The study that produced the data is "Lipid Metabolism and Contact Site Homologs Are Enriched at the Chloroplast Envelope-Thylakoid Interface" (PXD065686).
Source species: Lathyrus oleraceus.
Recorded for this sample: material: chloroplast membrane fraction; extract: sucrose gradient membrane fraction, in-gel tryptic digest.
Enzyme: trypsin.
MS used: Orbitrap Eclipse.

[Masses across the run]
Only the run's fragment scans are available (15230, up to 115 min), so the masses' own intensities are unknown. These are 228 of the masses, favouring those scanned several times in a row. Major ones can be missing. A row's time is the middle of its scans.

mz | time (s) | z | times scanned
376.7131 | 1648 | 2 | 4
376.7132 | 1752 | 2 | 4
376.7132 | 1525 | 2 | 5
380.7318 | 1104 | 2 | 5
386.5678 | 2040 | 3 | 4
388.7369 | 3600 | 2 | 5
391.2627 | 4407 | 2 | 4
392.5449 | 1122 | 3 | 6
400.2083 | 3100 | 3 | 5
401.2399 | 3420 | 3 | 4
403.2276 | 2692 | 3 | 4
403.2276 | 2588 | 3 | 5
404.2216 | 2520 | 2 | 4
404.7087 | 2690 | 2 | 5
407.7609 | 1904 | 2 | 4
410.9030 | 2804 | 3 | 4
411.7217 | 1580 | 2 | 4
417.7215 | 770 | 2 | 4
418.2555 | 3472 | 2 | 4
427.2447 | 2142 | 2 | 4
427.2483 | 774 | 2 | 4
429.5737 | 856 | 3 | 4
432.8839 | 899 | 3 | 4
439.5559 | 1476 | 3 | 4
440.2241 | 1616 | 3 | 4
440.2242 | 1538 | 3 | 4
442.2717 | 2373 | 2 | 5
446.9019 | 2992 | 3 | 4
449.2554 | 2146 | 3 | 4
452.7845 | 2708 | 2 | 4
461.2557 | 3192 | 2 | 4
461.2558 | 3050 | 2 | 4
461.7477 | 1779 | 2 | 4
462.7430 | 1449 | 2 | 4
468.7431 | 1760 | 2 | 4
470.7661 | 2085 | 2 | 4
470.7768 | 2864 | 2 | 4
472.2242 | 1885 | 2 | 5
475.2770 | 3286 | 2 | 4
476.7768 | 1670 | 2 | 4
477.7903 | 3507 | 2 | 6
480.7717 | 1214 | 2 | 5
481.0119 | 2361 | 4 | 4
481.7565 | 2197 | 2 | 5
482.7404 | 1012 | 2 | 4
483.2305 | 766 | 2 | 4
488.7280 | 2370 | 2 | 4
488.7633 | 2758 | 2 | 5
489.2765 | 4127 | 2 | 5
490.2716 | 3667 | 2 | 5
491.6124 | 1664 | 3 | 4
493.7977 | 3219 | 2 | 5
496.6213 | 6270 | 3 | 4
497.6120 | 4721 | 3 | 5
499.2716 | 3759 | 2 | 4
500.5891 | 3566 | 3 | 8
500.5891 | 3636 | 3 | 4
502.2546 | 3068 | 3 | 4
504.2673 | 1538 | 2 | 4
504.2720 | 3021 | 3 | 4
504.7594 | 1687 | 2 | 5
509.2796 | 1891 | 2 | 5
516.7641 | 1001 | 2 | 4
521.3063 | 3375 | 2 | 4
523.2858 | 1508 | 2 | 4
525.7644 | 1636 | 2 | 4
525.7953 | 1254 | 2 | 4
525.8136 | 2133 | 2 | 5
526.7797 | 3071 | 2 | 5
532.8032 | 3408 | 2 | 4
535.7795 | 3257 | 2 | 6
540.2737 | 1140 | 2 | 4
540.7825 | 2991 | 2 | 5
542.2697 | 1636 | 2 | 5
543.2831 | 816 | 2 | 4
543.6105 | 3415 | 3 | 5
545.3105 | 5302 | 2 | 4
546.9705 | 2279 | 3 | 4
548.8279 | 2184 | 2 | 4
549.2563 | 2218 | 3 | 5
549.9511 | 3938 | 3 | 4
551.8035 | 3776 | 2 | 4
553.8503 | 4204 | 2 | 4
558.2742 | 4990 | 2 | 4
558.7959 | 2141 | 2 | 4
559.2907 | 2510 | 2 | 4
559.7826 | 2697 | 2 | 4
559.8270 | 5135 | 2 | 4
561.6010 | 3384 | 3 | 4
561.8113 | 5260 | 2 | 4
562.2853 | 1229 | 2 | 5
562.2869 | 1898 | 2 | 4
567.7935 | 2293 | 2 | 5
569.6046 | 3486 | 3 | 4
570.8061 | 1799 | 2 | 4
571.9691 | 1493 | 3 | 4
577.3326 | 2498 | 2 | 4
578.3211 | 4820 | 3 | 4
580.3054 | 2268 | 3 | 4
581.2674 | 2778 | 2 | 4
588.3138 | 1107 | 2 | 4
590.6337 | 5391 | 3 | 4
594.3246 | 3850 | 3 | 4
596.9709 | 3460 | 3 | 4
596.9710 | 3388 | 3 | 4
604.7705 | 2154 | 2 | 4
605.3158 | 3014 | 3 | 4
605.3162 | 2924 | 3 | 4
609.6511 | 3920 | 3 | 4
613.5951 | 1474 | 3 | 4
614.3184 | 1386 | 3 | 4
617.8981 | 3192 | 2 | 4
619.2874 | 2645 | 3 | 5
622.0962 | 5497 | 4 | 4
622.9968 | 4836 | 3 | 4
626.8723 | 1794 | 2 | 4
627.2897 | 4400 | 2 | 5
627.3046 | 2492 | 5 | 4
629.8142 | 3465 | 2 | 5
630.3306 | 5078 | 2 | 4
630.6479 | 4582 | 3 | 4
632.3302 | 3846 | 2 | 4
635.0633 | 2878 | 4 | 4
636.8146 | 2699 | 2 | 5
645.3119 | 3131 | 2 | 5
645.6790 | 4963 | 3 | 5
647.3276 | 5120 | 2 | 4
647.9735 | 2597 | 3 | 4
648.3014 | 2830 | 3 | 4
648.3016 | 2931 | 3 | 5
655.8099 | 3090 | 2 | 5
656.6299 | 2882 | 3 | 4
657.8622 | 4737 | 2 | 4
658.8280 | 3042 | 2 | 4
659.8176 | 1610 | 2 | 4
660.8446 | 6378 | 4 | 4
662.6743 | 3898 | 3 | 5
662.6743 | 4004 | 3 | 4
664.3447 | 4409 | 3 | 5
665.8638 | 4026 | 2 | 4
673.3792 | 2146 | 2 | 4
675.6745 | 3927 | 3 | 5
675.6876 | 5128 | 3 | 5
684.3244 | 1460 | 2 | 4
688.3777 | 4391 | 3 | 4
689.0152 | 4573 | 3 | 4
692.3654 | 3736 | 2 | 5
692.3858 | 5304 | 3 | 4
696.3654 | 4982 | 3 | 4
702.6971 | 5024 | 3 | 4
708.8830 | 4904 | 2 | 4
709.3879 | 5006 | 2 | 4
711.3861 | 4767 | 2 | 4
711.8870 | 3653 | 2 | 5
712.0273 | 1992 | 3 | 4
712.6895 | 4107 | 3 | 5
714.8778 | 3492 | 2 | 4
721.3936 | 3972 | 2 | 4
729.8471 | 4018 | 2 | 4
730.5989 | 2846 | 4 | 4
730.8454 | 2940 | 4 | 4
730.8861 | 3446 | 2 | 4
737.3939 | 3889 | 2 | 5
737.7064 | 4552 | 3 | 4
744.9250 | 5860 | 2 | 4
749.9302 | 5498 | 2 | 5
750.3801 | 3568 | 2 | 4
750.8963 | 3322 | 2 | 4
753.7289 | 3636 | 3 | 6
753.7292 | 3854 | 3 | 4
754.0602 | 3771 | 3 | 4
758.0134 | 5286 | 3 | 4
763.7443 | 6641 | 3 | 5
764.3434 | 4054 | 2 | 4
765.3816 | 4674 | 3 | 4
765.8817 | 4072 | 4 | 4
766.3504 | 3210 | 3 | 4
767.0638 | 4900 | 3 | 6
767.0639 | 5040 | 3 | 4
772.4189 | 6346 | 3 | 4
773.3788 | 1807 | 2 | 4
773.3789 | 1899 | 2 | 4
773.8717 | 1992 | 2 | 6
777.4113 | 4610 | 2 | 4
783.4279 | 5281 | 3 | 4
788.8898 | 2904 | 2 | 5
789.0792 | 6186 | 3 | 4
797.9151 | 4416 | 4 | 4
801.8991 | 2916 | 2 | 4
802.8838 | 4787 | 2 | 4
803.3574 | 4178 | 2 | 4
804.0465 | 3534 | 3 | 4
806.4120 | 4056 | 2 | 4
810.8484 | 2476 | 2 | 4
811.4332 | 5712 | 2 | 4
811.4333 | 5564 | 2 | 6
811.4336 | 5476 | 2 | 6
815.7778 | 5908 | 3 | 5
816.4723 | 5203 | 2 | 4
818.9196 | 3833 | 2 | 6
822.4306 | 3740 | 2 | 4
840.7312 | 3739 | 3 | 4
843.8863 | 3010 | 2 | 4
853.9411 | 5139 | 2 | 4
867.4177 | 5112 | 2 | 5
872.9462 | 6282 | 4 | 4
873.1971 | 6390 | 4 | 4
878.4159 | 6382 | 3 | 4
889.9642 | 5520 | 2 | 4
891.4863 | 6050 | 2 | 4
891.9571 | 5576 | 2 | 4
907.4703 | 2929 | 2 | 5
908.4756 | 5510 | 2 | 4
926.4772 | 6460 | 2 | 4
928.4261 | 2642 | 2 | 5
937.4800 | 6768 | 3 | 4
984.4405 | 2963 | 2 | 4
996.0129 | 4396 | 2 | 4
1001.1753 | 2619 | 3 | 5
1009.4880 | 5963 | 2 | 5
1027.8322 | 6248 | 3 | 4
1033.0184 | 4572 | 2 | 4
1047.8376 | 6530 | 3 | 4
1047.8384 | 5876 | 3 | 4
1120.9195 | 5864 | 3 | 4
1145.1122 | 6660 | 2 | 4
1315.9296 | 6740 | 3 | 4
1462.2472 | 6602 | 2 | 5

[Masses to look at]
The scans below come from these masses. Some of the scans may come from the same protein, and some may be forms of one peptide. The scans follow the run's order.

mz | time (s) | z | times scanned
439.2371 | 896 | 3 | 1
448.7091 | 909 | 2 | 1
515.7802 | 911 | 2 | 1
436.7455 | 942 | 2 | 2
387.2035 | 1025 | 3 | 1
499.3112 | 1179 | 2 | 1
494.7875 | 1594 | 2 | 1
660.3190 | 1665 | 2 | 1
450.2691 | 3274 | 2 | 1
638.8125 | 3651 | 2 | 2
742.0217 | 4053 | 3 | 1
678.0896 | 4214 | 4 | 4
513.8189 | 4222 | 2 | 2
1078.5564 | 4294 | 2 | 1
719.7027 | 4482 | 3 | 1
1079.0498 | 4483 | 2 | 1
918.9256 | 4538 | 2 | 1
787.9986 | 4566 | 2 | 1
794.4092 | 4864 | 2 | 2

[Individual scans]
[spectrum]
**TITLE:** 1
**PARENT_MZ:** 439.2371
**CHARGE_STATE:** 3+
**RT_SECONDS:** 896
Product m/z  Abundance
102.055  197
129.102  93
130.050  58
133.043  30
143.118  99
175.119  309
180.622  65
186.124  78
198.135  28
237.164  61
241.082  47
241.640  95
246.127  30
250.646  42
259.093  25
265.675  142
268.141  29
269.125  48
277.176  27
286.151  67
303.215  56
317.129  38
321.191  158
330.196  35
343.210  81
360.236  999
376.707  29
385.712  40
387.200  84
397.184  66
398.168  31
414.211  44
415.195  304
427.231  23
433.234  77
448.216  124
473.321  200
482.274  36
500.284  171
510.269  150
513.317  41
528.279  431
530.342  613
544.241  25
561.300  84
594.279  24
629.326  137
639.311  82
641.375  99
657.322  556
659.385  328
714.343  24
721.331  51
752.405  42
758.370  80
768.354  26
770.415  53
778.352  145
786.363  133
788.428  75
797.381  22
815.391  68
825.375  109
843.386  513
Candidates:
- EREIEEGIGKR [0.99]
Protein: Large ribosomal subunit protein uL29c (KIW84_071468, A0A9D4ZW27)
Explained peaks:
102.055 → a1
175.119 → y1
180.622 → y3^2+
186.124 → internal GK
237.164 → y4^2+
241.082 → internal EE-18
259.093 → internal EE
265.675 → y5^2+
268.141 → b2-18
269.125 → b2-17
286.151 → b2
303.215 → y2
321.191 → y6-18^2+
330.196 → y6^2+
343.210 → y3-17
360.236 → y3
385.712 → y7-18^2+
387.200 → a3
397.184 → b3-18
398.168 → b3-17
415.195 → b3
433.234 → precursor-18^3+
473.321 → y4
500.284 → a4
510.269 → b4-18
513.317 → y5-17
528.279 → b4
530.342 → y5
629.326 → a5
639.311 → b5-18
641.375 → y6-18
657.322 → b5
659.385 → y6
758.370 → a6
768.354 → b6-18
770.415 → y7-18
786.363 → b6
788.428 → y7
815.391 → a7
825.375 → b7-18
843.386 → b7

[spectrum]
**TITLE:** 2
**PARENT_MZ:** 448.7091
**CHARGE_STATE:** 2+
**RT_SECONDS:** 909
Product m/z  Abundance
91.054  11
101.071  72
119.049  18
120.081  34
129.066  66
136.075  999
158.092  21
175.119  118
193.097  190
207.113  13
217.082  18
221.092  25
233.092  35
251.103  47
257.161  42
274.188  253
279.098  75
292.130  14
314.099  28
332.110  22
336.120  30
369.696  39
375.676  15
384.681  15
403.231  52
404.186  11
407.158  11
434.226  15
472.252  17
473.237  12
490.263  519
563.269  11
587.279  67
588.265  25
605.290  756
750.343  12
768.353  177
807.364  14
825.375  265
Candidates:
- AGYDSEVR [0.99]
Protein: Outer envelope pore protein 37, chloroplastic (OEP37, Q4LDF9)
Explained peaks:
101.071 → a2
129.066 → b2
136.075 → imm. Y
158.092 → y1-17
175.119 → y1
193.097 → internal GY-28
217.082 → internal SE
221.092 → internal GY
251.103 → internal YD-28
257.161 → y2-17
274.188 → y2
279.098 → internal YD
292.130 → b3
314.099 → internal DSE-18
332.110 → internal DSE
336.120 → internal GYD
375.676 → y6-18^2+
384.681 → y6^2+
403.231 → y3
404.186 → y7-18^2+
407.158 → b4
472.252 → y4-18
473.237 → y4-17
490.263 → y4
587.279 → y5-18
588.265 → y5-17
605.290 → y5
750.343 → y6-18
768.353 → y6
807.364 → y7-18
825.375 → y7

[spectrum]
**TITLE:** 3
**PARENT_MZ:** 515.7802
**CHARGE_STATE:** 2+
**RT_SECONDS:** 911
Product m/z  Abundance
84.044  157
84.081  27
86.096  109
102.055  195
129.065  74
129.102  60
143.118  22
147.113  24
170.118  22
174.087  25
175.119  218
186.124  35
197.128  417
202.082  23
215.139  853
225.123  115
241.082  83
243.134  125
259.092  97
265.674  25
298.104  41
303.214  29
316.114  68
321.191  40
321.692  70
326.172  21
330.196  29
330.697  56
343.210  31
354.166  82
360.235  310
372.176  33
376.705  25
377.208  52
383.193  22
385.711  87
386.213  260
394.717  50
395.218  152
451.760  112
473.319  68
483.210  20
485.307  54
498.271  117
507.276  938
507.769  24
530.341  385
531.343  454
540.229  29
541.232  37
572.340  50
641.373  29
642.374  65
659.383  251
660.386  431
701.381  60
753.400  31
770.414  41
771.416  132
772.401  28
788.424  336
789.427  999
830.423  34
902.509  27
Against scan 1, this peptide measures about 285.14 Da lighter. Shared peaks include that scan's y2, y3, y4, y5, y5^2+, y6, y6^2+ and y7. Shifted by that mass: scan 1's b4 to 243.134 (b2 here), b5 to 372.176 (b3 here).
Candidates:
- EIEEGIGKR [0.99]
Protein: Large ribosomal subunit protein uL29c (KIW84_071468, A0A9D4ZW27)
Explained peaks:
84.044 → imm. E-18
84.081 → imm. K-17
86.096 → imm. L/I
102.055 → a1
175.119 → y1
186.124 → internal GK
215.139 → a2
225.123 → b2-18
241.082 → internal EE-18
243.134 → b2
259.092 → internal EE
265.674 → y5^2+
298.104 → internal EEG-18
303.214 → y2
316.114 → internal EEG
321.191 → y6-18^2+
330.196 → y6^2+
343.210 → y3-17
354.166 → b3-18
360.235 → y3
372.176 → b3
385.711 → y7-18^2+
394.717 → y7^2+
473.319 → y4
483.210 → b4-18
530.341 → y5
540.229 → b5-18
641.373 → y6-18
659.383 → y6
770.414 → y7-18
788.424 → y7
Further peaks fit a co-eluting peptide: NSEESPLQK, 2+, precursor 516.25. Ions: y1 147.113, b2 202.082, y4 485.307, y5 572.340, y6 701.381, y7 830.423

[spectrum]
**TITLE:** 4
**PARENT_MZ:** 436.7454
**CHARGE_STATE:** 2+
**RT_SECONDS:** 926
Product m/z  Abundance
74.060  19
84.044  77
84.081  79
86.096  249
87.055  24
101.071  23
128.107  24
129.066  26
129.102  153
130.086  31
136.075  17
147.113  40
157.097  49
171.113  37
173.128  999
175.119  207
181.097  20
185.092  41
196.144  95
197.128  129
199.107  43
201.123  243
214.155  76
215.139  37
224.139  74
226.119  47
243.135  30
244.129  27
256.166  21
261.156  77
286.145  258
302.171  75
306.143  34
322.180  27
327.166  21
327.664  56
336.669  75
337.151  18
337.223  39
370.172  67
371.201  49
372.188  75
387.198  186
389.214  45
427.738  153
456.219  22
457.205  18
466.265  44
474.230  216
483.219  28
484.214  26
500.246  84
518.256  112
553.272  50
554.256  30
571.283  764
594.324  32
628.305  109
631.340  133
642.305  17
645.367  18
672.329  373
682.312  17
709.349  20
Candidates:
- QLLEQNK [0.99]
Protein: Mitochondrial ATP synthase subunit G protein (KIW84_070559, A0A9D4ZUL7)
Explained peaks:
84.044 → imm. E-18
84.081 → imm. K-17
86.096 → imm. L/I
87.055 → imm. N
101.071 → a1
129.102 → y1-18
130.086 → y1-17
147.113 → y1
214.155 → a2
224.139 → b2-18
244.129 → y2-17
261.156 → y2
337.223 → b3-18
371.201 → y3-18
372.188 → y3-17
389.214 → y3
427.738 → precursor-18^2+
466.265 → b4-18
500.246 → y4-18
518.256 → y4
594.324 → b5-18
631.340 → y5
709.349 → b6-17
Further peaks fit a co-eluting peptide: SITPSPDR, 2+, precursor 436.73. Ions: y1 175.119, b2 201.123, b3 302.171, y3 387.198, y4 474.230, y5 571.283, y6 672.329

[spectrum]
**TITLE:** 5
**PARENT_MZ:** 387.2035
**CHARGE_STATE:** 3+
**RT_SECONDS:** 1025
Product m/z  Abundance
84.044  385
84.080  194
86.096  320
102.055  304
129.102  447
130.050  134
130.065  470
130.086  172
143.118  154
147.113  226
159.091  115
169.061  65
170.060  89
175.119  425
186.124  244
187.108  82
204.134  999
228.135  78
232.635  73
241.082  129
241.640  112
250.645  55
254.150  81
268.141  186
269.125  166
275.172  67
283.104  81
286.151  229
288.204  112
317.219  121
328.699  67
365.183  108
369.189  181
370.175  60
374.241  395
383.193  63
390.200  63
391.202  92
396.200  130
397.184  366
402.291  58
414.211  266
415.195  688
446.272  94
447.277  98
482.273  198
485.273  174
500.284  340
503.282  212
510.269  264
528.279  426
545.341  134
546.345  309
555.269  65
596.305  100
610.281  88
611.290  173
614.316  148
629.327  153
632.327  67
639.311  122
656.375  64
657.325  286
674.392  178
Relative to scan 1, the neutral mass is about 156.10 Da lighter. The peaks in common include that scan's b2, b3, b4 and b5. Moved by the same mass: that scan's y2 to 147.113 (y1 here), y3 to 204.134 (y2 here), y4 to 317.219 (y3 here), y5 to 374.241 (y4 here), y6 to 503.282 (y5 here).
Candidates:
- EREIEEGIGK [0.99]
Protein: Large ribosomal subunit protein uL29c (KIW84_071468, A0A9D4ZW27)
Explained peaks:
84.044 → imm. E-18
84.080 → imm. K-17
86.096 → imm. L/I
102.055 → a1
129.102 → y1-18
130.086 → y1-17
147.113 → y1
186.124 → y2-18
187.108 → y2-17
204.134 → y2
228.135 → internal GIG
268.141 → b2-18
269.125 → b2-17
286.151 → b2
317.219 → y3
374.241 → y4
397.184 → b3-18
415.195 → b3
485.273 → y5-18
500.284 → a4
503.282 → y5
510.269 → b4-18
528.279 → b4
614.316 → y6-18
629.327 → a5
632.327 → y6
639.311 → b5-18
657.325 → b5

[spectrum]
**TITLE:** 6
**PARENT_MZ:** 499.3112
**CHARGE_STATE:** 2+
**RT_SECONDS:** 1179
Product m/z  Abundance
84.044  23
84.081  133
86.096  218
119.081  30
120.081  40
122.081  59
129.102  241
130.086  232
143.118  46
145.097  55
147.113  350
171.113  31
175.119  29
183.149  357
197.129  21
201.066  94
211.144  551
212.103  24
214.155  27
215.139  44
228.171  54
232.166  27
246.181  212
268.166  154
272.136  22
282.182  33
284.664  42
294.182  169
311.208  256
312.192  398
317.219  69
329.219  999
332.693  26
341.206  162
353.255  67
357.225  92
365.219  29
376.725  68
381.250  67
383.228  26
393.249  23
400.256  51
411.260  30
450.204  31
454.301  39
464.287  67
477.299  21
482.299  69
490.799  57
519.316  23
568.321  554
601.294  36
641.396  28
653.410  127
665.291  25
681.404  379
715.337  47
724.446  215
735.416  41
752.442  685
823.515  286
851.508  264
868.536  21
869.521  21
Candidates:
- RVTPNLAVK [0.99]
Protein: Small ribosomal subunit protein uS7c (rps7, Q6KGX3)
Explained peaks:
84.081 → imm. K-17
86.096 → imm. L/I
129.102 → y1-18
130.086 → y1-17
143.118 → internal AV-28
147.113 → y1
171.113 → internal AV
212.103 → internal PN
228.171 → y2-18
246.181 → y2
284.664 → b5^2+
317.219 → y3
332.693 → b6-17^2+
341.206 → b6^2+
357.225 → b3
376.725 → b7^2+
490.799 → precursor-17^2+
568.321 → b5
641.396 → y6
653.410 → a6
681.404 → b6
724.446 → a7
735.416 → b7-17
752.442 → b7
823.515 → a8
851.508 → b8

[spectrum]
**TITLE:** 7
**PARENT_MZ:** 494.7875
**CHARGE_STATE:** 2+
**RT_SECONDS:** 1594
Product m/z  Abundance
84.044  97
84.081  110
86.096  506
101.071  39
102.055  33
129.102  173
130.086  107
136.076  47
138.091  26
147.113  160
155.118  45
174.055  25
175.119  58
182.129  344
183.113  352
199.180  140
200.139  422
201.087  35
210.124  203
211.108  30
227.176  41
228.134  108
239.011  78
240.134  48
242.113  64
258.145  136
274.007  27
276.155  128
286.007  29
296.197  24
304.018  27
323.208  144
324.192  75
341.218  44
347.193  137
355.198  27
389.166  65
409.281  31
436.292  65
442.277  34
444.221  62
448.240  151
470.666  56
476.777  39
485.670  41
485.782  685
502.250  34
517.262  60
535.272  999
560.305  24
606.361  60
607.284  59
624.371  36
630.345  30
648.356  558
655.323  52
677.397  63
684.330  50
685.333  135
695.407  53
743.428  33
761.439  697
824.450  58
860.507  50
Candidates:
- QVLISTAEK [0.99]
Protein: Methyltransferase domain-containing protein (KIW84_073689, A0A9D4VQQ2)
Explained peaks:
84.044 → imm. E-18
84.081 → imm. K-17
86.096 → imm. L/I
101.071 → a1
102.055 → imm. E
129.102 → y1-18
130.086 → y1-17
147.113 → y1
199.180 → internal LI-28
200.139 → a2
201.087 → internal AE
210.124 → b2-18
211.108 → b2-17
227.176 → internal LI
228.134 → b2
258.145 → y2-18
276.155 → y2
323.208 → b3-18
324.192 → b3-17
341.218 → b3
347.193 → y3
389.166 → internal STAE
436.292 → b4-18
448.240 → y4
485.782 → precursor-18^2+
517.262 → y5-18
535.272 → y5
624.371 → b6-18
630.345 → y6-18
648.356 → y6
695.407 → b7-18
743.428 → y7-18
761.439 → y7
824.450 → b8-18
860.507 → y8

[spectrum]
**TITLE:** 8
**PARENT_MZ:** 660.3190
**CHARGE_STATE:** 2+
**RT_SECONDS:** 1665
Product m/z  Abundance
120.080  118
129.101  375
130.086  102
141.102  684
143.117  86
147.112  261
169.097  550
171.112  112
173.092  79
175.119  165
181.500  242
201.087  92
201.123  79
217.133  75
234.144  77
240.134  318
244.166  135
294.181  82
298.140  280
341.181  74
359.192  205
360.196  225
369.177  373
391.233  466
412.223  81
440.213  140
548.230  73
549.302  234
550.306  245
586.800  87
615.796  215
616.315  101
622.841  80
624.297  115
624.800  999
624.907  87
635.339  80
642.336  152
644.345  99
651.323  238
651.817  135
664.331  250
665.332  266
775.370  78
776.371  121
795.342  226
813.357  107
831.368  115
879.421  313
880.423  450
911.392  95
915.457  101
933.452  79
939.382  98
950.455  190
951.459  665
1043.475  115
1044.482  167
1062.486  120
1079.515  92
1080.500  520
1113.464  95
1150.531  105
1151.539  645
Candidates: no confident match

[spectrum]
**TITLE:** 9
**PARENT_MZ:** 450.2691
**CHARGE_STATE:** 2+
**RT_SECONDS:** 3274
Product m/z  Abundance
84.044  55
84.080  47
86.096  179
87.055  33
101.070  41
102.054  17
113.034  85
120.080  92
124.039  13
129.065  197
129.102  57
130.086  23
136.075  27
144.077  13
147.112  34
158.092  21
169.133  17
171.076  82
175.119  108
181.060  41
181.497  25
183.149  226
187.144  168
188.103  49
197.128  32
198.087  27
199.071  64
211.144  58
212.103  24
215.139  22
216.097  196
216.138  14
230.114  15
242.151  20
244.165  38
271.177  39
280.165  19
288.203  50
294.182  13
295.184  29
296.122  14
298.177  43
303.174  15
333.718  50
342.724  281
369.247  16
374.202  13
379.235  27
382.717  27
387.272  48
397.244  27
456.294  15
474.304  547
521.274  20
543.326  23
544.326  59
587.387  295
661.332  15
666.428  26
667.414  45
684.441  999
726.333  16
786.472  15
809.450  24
Candidates:
- TNPLSVLR [0.99]
Protein: Small ribosomal subunit protein uS7c (rps7, Q6KGX3)
Explained peaks:
86.096 → imm. L/I
87.055 → imm. N
158.092 → y1-17
175.119 → y1
183.149 → internal PL-28
188.103 → a2
198.087 → b2-18
199.071 → b2-17
211.144 → internal PL
212.103 → internal NP
216.097 → b2
271.177 → y2-17
280.165 → internal PLS-18
288.203 → y2
296.122 → b3-17
298.177 → internal PLS
333.718 → y6-18^2+
342.724 → y6^2+
387.272 → y3
397.244 → internal PLSV
456.294 → y4-18
474.304 → y4
587.387 → y5
666.428 → y6-18
667.414 → y6-17
684.441 → y6

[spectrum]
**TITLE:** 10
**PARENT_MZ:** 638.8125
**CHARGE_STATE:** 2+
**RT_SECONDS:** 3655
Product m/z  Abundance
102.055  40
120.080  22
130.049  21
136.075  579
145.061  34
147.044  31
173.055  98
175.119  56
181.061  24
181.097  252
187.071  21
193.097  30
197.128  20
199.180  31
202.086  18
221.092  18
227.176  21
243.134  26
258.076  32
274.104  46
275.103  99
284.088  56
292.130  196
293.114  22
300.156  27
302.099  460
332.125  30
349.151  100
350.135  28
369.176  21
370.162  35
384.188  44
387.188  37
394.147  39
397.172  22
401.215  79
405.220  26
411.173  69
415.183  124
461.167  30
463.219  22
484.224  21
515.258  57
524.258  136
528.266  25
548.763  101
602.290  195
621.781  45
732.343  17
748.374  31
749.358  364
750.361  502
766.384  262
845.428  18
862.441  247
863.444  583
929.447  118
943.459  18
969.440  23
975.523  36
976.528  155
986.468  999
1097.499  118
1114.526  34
Candidates:
- DGEILFSNPER [0.99]
Protein: Transmembrane protein (KIW84_053393, A0A9D4WT45)
Explained peaks:
102.055 → imm. E
120.080 → imm. F
145.061 → a2
173.055 → b2
175.119 → y1
274.104 → a3
284.088 → b3-18
300.156 → internal GEI
302.099 → b3
349.151 → internal FSN
384.188 → y3-17
387.188 → a4
397.172 → b4-18
401.215 → y3
415.183 → b4
515.258 → y4
528.266 → b5
602.290 → y5
749.358 → y6
862.441 → y7
975.523 → y8

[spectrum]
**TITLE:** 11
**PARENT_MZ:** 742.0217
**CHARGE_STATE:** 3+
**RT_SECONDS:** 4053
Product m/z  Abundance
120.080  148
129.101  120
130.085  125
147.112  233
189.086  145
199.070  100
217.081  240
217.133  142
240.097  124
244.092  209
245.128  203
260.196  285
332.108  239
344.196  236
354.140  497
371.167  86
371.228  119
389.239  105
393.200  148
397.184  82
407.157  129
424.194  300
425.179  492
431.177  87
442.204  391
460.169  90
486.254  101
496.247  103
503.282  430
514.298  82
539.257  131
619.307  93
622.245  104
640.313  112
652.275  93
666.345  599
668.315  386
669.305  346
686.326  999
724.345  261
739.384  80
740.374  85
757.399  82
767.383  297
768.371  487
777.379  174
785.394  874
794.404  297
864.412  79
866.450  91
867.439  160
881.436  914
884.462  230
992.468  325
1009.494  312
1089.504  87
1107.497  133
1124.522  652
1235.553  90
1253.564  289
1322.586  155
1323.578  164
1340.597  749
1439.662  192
Candidates:
- QQNAPFVVSEDQSQYNELK [0.99]
Protein: Transmembrane protein (KIW84_053393, A0A9D4WT45)
Explained peaks:
120.080 → imm. F
129.101 → y1-18
130.085 → y1-17
147.112 → y1
189.086 → internal SE-28
199.070 → internal SE-18
217.081 → internal SE
217.133 → internal PF-28
240.097 → b2-17
244.092 → internal DQ
245.128 → internal PF
260.196 → y2
332.108 → internal SED
344.196 → internal PFV
354.140 → b3-17
371.167 → b3
371.228 → y3-18
389.239 → y3
407.157 → internal YNE
424.194 → b4-18
425.179 → b4-17
431.177 → internal VSED
442.204 → b4
460.169 → internal SEDQ
486.254 → y4-17
496.247 → y8-18^2+
503.282 → y4
539.257 → b5
666.345 → y5
668.315 → b6-18
669.305 → b6-17
686.326 → b6
757.399 → a7
767.383 → b7-18
768.371 → b7-17
777.379 → y6-17
785.394 → b7
794.404 → y6
864.412 → y7-17
866.450 → b8-18
867.439 → b8-17
881.436 → y7
884.462 → b8
992.468 → y8-17
1009.494 → y8
1107.497 → y9-17
1124.522 → y9
1235.553 → y10-18
1253.564 → y10
1322.586 → y11-18
1323.578 → y11-17
1340.597 → y11
1439.662 → y12

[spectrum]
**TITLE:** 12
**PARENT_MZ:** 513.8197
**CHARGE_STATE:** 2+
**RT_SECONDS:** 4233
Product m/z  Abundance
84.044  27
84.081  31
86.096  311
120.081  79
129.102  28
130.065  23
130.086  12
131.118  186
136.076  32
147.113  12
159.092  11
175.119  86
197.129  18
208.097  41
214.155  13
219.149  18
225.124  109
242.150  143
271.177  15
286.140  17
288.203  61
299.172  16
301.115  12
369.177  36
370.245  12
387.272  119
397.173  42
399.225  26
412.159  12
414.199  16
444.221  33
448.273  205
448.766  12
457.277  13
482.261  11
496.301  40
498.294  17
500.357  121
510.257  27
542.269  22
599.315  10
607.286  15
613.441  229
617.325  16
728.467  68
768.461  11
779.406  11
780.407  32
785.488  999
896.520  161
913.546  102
Candidates:
- LQGDLLVLR [0.99]
Protein: Large ribosomal subunit protein uL29c (KIW84_071468, A0A9D4ZW27)
Explained peaks:
84.044 → imm. Q-17
86.096 → imm. L/I
175.119 → y1
214.155 → a2
225.124 → b2-17
242.150 → b2
271.177 → a3
286.140 → internal GDL
288.203 → y2
299.172 → b3
301.115 → internal QGD
370.245 → y3-17
387.272 → y3
397.173 → b4-17
399.225 → internal GDLL
414.199 → b4
448.273 → y8-18^2+
448.766 → y8-17^2+
457.277 → y8^2+
500.357 → y4
510.257 → b5-17
613.441 → y5
728.467 → y6
768.461 → y7-17
785.488 → y7
896.520 → y8-17
913.546 → y8

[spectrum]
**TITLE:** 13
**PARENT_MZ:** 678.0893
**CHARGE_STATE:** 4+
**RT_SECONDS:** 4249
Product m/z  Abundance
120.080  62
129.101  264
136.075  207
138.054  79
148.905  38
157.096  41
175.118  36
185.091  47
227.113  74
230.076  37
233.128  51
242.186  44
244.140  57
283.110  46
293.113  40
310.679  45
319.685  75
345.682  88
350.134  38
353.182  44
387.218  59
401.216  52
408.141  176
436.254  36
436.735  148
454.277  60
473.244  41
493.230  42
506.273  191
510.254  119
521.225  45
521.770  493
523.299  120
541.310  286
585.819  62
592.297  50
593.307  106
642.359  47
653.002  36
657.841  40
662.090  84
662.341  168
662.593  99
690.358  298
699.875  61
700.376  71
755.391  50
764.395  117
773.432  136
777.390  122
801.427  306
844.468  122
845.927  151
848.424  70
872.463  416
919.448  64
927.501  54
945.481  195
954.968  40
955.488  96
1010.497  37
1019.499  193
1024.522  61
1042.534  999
Candidates:
- SRPLSPYAM[Oxidation]YEDLKPPASPSPSFR [0.99]
Protein: Protein TIC 62, chloroplastic (TIC62, Q8SKU2)
Explained peaks:
120.080 → imm. F
136.075 → imm. Y
157.096 → internal SP-28
175.118 → y1
185.091 → internal SP
227.113 → b2-17
242.186 → internal LK
244.140 → b2
293.113 → internal YE
310.679 → b6-18^2+
319.685 → b6^2+
345.682 → y6^2+
353.182 → internal PPAS
401.216 → b7^2+
408.141 → internal YED
436.735 → b8^2+
454.277 → b4
473.244 → y9^2+
506.273 → y4
510.254 → b9^2+
521.225 → internal YEDL
521.770 → y10^2+
523.299 → b5-18
541.310 → b5
585.819 → y11^2+
593.307 → y5
642.359 → y12^2+
662.090 → precursor-64^4+
662.341 → precursor-64^4+ iso1
662.593 → precursor-64^4+ iso2
690.358 → y6
699.875 → y13^2+
700.376 → y13^2+ iso1
755.391 → y14-18^2+
764.395 → y14^2+
773.432 → a7
777.390 → y7
801.427 → b7
844.468 → a8
845.927 → y15^2+
848.424 → y8
872.463 → b8
919.448 → y16^2+
945.481 → y9
954.968 → y17^2+
1010.497 → b18^2+
1019.499 → b9
1024.522 → y10-18
1042.534 → y10

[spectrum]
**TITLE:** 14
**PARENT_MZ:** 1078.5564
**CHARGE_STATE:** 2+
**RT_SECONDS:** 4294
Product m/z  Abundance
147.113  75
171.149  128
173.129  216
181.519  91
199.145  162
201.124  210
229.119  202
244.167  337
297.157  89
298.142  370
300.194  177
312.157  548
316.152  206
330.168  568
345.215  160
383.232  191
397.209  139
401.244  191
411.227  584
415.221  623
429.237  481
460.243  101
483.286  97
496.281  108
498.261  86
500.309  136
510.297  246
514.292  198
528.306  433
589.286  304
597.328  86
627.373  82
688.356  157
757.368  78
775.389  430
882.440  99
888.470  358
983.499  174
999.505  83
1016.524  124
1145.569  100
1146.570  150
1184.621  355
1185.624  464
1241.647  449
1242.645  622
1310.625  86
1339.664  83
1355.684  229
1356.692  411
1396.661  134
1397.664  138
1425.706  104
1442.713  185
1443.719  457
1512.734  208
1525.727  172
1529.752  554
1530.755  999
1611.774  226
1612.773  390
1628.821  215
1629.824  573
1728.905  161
Candidates:
- IDTVVVSSNGPAQLSVEDTPK [0.99]
Protein: a variant or close relative of Protein TIC 62, chloroplastic (TIC62, Q8SKU2)
Explained peaks:
147.113 → y1
171.149 → internal VV-28
199.145 → internal VV
201.124 → a2
229.119 → b2
244.167 → y2
297.157 → internal PAQ
298.142 → internal DTV-18
300.194 → internal TVV
312.157 → b3-18
316.152 → internal DTV
330.168 → b3
345.215 → y3
401.244 → a4
411.227 → b4-18
415.221 → internal DTVV
429.237 → b4
460.243 → y4
500.309 → a5
510.297 → b5-18
528.306 → b5
589.286 → y5
627.373 → b6
688.356 → y6
775.389 → y7
888.470 → y8
999.505 → y9-17
1016.524 → y9
1184.621 → y11
1185.624 → y11 iso1
1241.647 → y12
1242.645 → y12 iso1
1355.684 → y13
1425.706 → y14-17
1442.713 → y14
1512.734 → y15-17
1529.752 → y15
1530.755 → y15 iso1
1628.821 → y16

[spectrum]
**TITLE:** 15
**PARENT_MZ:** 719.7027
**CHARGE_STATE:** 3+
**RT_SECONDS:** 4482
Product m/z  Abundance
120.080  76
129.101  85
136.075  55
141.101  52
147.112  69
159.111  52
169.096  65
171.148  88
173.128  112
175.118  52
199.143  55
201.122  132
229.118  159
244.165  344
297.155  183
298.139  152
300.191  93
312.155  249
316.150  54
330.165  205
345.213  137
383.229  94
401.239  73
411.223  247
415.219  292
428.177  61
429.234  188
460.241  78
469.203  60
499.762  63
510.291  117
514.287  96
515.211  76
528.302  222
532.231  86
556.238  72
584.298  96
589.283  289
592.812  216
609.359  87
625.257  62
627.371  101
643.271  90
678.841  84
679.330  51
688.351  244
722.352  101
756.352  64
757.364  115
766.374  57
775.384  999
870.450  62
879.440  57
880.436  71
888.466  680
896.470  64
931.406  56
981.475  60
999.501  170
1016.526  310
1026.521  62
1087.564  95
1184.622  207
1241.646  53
Compared with scan 14, the neutral mass is about 0.99 Da heavier. Recurring here: scan 14's y4, y5, y6, y7, y8, y9, y11 and y12.
Candidates:
- IDTVVVSSN[Deamidated]GPAQLSVEDTPK [0.95]
Protein: a variant or close relative of Protein TIC 62, chloroplastic (TIC62, Q8SKU2)
Explained peaks:
129.101 → y1-18
141.101 → internal PA-28
147.112 → y1
169.096 → internal PA
171.148 → internal VV-28
199.143 → internal VV
201.122 → a2
229.118 → b2
244.165 → y2
297.155 → internal PAQ
298.139 → internal DTV-18
300.191 → internal TVV
312.155 → b3-18
316.150 → internal DTV
330.165 → b3
345.213 → y3
401.239 → a4
411.223 → b4-18
415.219 → internal DTVV
429.234 → b4
460.241 → y4
499.762 → y9-18^2+
510.291 → b5-18
528.302 → b5
584.298 → y11-17^2+
589.283 → y5
592.812 → y11^2+
609.359 → b6-18
627.371 → b6
678.841 → y13^2+
688.351 → y6
722.352 → y14^2+
775.384 → y7
870.450 → y8-18
888.466 → y8
999.501 → y9-17
1016.526 → y9
1087.564 → y10
1184.622 → y11
1241.646 → y12

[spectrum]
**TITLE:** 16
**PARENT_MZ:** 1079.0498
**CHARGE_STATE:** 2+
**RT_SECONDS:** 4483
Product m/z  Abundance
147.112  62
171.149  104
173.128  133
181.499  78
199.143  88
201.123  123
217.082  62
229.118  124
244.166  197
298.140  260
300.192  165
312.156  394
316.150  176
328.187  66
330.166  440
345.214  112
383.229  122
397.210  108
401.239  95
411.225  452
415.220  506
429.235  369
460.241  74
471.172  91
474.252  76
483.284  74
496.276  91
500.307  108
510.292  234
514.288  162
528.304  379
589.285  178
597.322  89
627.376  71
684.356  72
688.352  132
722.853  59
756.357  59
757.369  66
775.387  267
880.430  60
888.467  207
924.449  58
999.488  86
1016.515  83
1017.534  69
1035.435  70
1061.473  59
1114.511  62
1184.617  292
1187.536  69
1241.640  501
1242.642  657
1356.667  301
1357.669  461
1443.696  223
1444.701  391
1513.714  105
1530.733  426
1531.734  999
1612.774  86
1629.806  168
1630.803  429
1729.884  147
The same neutral mass as scan 15, at another charge and at about the same time. Recurring here: that scan's y3, y4, y5, y6, y7, y8, y11 and y12.
Candidates:
- IDTVVVSSN[Deamidated]GPAQLSVEDTPK [0.99]
Protein: a variant or close relative of Protein TIC 62, chloroplastic (TIC62, Q8SKU2)
Explained peaks:
147.112 → y1
171.149 → internal VV-28
199.143 → internal VV
201.123 → a2
217.082 → internal DT
229.118 → b2
244.166 → y2
298.140 → internal DTV-18
300.192 → internal TVV
312.156 → b3-18
316.150 → internal DTV
328.187 → y3-17
330.166 → b3
345.214 → y3
401.239 → a4
411.225 → b4-18
415.220 → internal DTVV
429.235 → b4
460.241 → y4
500.307 → a5
510.292 → b5-18
528.304 → b5
589.285 → y5
627.376 → b6
688.352 → y6
757.369 → y7-18
775.387 → y7
888.467 → y8
1184.617 → y11
1241.640 → y12
1242.642 → y12 iso1
1356.667 → y13
1357.669 → y13 iso1
1443.696 → y14
1444.701 → y14 iso1
1513.714 → y15-17
1530.733 → y15
1612.774 → y16-17
1629.806 → y16

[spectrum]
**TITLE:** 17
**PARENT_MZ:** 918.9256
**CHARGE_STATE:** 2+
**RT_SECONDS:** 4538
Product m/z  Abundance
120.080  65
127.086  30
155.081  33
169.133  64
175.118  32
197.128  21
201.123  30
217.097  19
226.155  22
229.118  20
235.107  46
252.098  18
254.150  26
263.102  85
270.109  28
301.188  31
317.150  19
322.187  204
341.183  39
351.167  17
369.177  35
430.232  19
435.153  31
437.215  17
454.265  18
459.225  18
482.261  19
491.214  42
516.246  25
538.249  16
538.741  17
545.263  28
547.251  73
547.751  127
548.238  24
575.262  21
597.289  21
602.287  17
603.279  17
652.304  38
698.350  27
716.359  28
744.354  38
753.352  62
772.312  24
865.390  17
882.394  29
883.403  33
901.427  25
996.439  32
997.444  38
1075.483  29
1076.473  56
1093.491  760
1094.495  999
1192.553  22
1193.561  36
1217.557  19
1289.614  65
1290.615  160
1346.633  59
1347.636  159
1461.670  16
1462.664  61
Candidates:
- FDLDGPVPNETNTDFR [0.99]
Protein: Uncharacterized protein (KIW84_062084, A0A9D5A360)
Explained peaks:
120.080 → imm. F
127.086 → internal GP-28
155.081 → internal GP
169.133 → internal PV-28
175.118 → y1
197.128 → internal PV
201.123 → internal DL-28
229.118 → internal DL
235.107 → a2
254.150 → internal GPV
263.102 → b2
270.109 → internal DGP
322.187 → y2
369.177 → internal DGPV
437.215 → y3
491.214 → b4
538.249 → y9-18^2+
538.741 → y9-17^2+
547.251 → y9^2+
548.238 → b5
652.304 → y5
716.359 → a7
744.354 → b7
753.352 → y6
882.394 → y7
996.439 → y8
997.444 → y8 iso1
1075.483 → y9-18
1076.473 → y9-17
1093.491 → y9
1094.495 → y9 iso1
1192.553 → y10
1289.614 → y11
1346.633 → y12
1461.670 → y13

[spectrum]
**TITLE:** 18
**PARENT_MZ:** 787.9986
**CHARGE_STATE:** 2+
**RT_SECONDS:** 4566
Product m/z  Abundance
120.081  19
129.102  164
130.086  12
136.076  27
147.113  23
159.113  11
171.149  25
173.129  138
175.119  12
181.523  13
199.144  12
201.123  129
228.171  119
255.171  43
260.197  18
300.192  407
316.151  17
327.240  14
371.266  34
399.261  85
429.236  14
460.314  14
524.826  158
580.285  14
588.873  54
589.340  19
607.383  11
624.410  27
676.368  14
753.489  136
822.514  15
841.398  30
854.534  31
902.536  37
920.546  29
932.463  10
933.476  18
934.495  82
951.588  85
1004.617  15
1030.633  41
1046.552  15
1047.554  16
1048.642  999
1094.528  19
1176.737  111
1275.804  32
Candidates:
- SIVVKPPTPPVSLLK [0.99]
Protein: Large ribosomal subunit protein uL29c (KIW84_071468, A0A9D4ZW27)
Explained peaks:
129.102 → y1-18
130.086 → y1-17
147.113 → y1
171.149 → internal VV-28
173.129 → a2
199.144 → internal VV
201.123 → b2
228.171 → internal VK
260.197 → y2
300.192 → b3
327.240 → internal VVK
371.266 → a4
399.261 → b4
460.314 → y4
524.826 → y10^2+
588.873 → y11^2+
589.340 → internal PPTPPV
607.383 → b6-17
624.410 → b6
753.489 → y7
822.514 → b8
854.534 → y8
902.536 → b9-17
951.588 → y9
1030.633 → y10-18
1048.642 → y10
1176.737 → y11
1275.804 → y12

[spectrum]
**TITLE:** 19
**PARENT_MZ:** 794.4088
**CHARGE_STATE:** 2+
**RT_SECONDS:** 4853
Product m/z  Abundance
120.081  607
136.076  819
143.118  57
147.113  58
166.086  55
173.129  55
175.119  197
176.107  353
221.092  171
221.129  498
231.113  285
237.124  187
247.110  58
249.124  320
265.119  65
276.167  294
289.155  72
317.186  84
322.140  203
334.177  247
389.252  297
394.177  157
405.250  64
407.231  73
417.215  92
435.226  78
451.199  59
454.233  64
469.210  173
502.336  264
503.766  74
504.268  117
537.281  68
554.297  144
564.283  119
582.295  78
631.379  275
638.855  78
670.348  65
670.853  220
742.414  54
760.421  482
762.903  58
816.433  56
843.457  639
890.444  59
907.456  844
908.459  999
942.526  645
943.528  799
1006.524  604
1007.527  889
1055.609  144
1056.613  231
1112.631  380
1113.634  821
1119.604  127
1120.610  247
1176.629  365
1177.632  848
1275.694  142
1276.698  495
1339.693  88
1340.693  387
Candidates:
- FTYGLVM[Oxidation]EEIITR [0.99]
Protein: Protein TOC75, chloroplastic (TOC75, Q43715)
Explained peaks:
120.081 → imm. F
136.076 → imm. Y
175.119 → y1
221.092 → internal YG
221.129 → a2
231.113 → b2-18
237.124 → internal TY-28
247.110 → internal VM[Oxidation]
249.124 → b2
265.119 → internal TY
276.167 → y2
322.140 → internal TYG
334.177 → internal YGL
389.252 → y3
394.177 → b3-18
417.215 → internal GLVM[Oxidation]
435.226 → internal TYGL
451.199 → b4-18
454.233 → y7^2+
469.210 → b4
502.336 → y4
503.766 → y8^2+
554.297 → a5
564.283 → b5-18
582.295 → b5
631.379 → y5
670.348 → y11^2+
742.414 → y6-18
760.421 → y6
843.457 → y7-64
907.456 → y7
942.526 → y8-64
1006.524 → y8
1055.609 → y9-64
1112.631 → y10-64
1119.604 → y9
1176.629 → y10
1275.694 → y11-64
1339.693 → y11

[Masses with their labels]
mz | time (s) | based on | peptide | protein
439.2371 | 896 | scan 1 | EREIEEGIGKR | Large ribosomal subunit protein uL29c (A0A9D4ZW27)
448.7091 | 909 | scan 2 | AGYDSEVR | OEP37
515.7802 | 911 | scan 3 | EIEEGIGKR | Large ribosomal subunit protein uL29c (A0A9D4ZW27)
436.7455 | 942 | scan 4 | QLLEQNK | Mitochondrial ATP synthase subunit G protein (A0A9D4ZUL7)
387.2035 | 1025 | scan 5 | EREIEEGIGK | Large ribosomal subunit protein uL29c (A0A9D4ZW27)
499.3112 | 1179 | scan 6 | RVTPNLAVK | rps7
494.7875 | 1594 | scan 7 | QVLISTAEK | Methyltransferase domain-containing protein (A0A9D4VQQ2)
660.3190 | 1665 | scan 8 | unknown | -
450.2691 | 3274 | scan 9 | TNPLSVLR | rps7
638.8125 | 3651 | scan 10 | DGEILFSNPER | Transmembrane protein (A0A9D4WT45)
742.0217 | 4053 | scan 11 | QQNAPFVVSEDQSQYNELK | Transmembrane protein (A0A9D4WT45)
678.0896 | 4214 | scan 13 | SRPLSPYAM[Oxidation]YEDLKPPASPSPSFR | TIC62
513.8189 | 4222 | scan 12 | LQGDLLVLR | Large ribosomal subunit protein uL29c (A0A9D4ZW27)
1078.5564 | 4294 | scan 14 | IDTVVVSSNGPAQLSVEDTPK | a variant or close relative of TIC62
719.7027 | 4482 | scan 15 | IDTVVVSSN[Deamidated]GPAQLSVEDTPK | a variant or close relative of TIC62
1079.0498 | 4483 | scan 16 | IDTVVVSSN[Deamidated]GPAQLSVEDTPK | a variant or close relative of TIC62
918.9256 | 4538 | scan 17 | FDLDGPVPNETNTDFR | Uncharacterized protein (A0A9D5A360)
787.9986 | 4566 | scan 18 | SIVVKPPTPPVSLLK | Large ribosomal subunit protein uL29c (A0A9D4ZW27)
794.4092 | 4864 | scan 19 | FTYGLVM[Oxidation]EEIITR | TOC75

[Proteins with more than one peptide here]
- Scans 1, 3, 5, 12 and 18: 5 peptides of Large ribosomal subunit protein uL29c (KIW84_071468, A0A9D4ZW27). These scans cover residues 78-86, 116-126 and 138-152 of its 166 residues.
- Scans 6 and 9: 2 peptides of Small ribosomal subunit protein uS7c (rps7, Q6KGX3). These scans cover residues 57-64 and 69-77 of its 156 residues.
- Scans 10 and 11: 2 peptides of Transmembrane protein (KIW84_053393, A0A9D4WT45). These scans cover residues 82-100 and 146-156 of its 381 residues.
- Scans 13, 14, 15 and 16: 2 peptides of Protein TIC 62, chloroplastic (TIC62, Q8SKU2) or of its close relatives.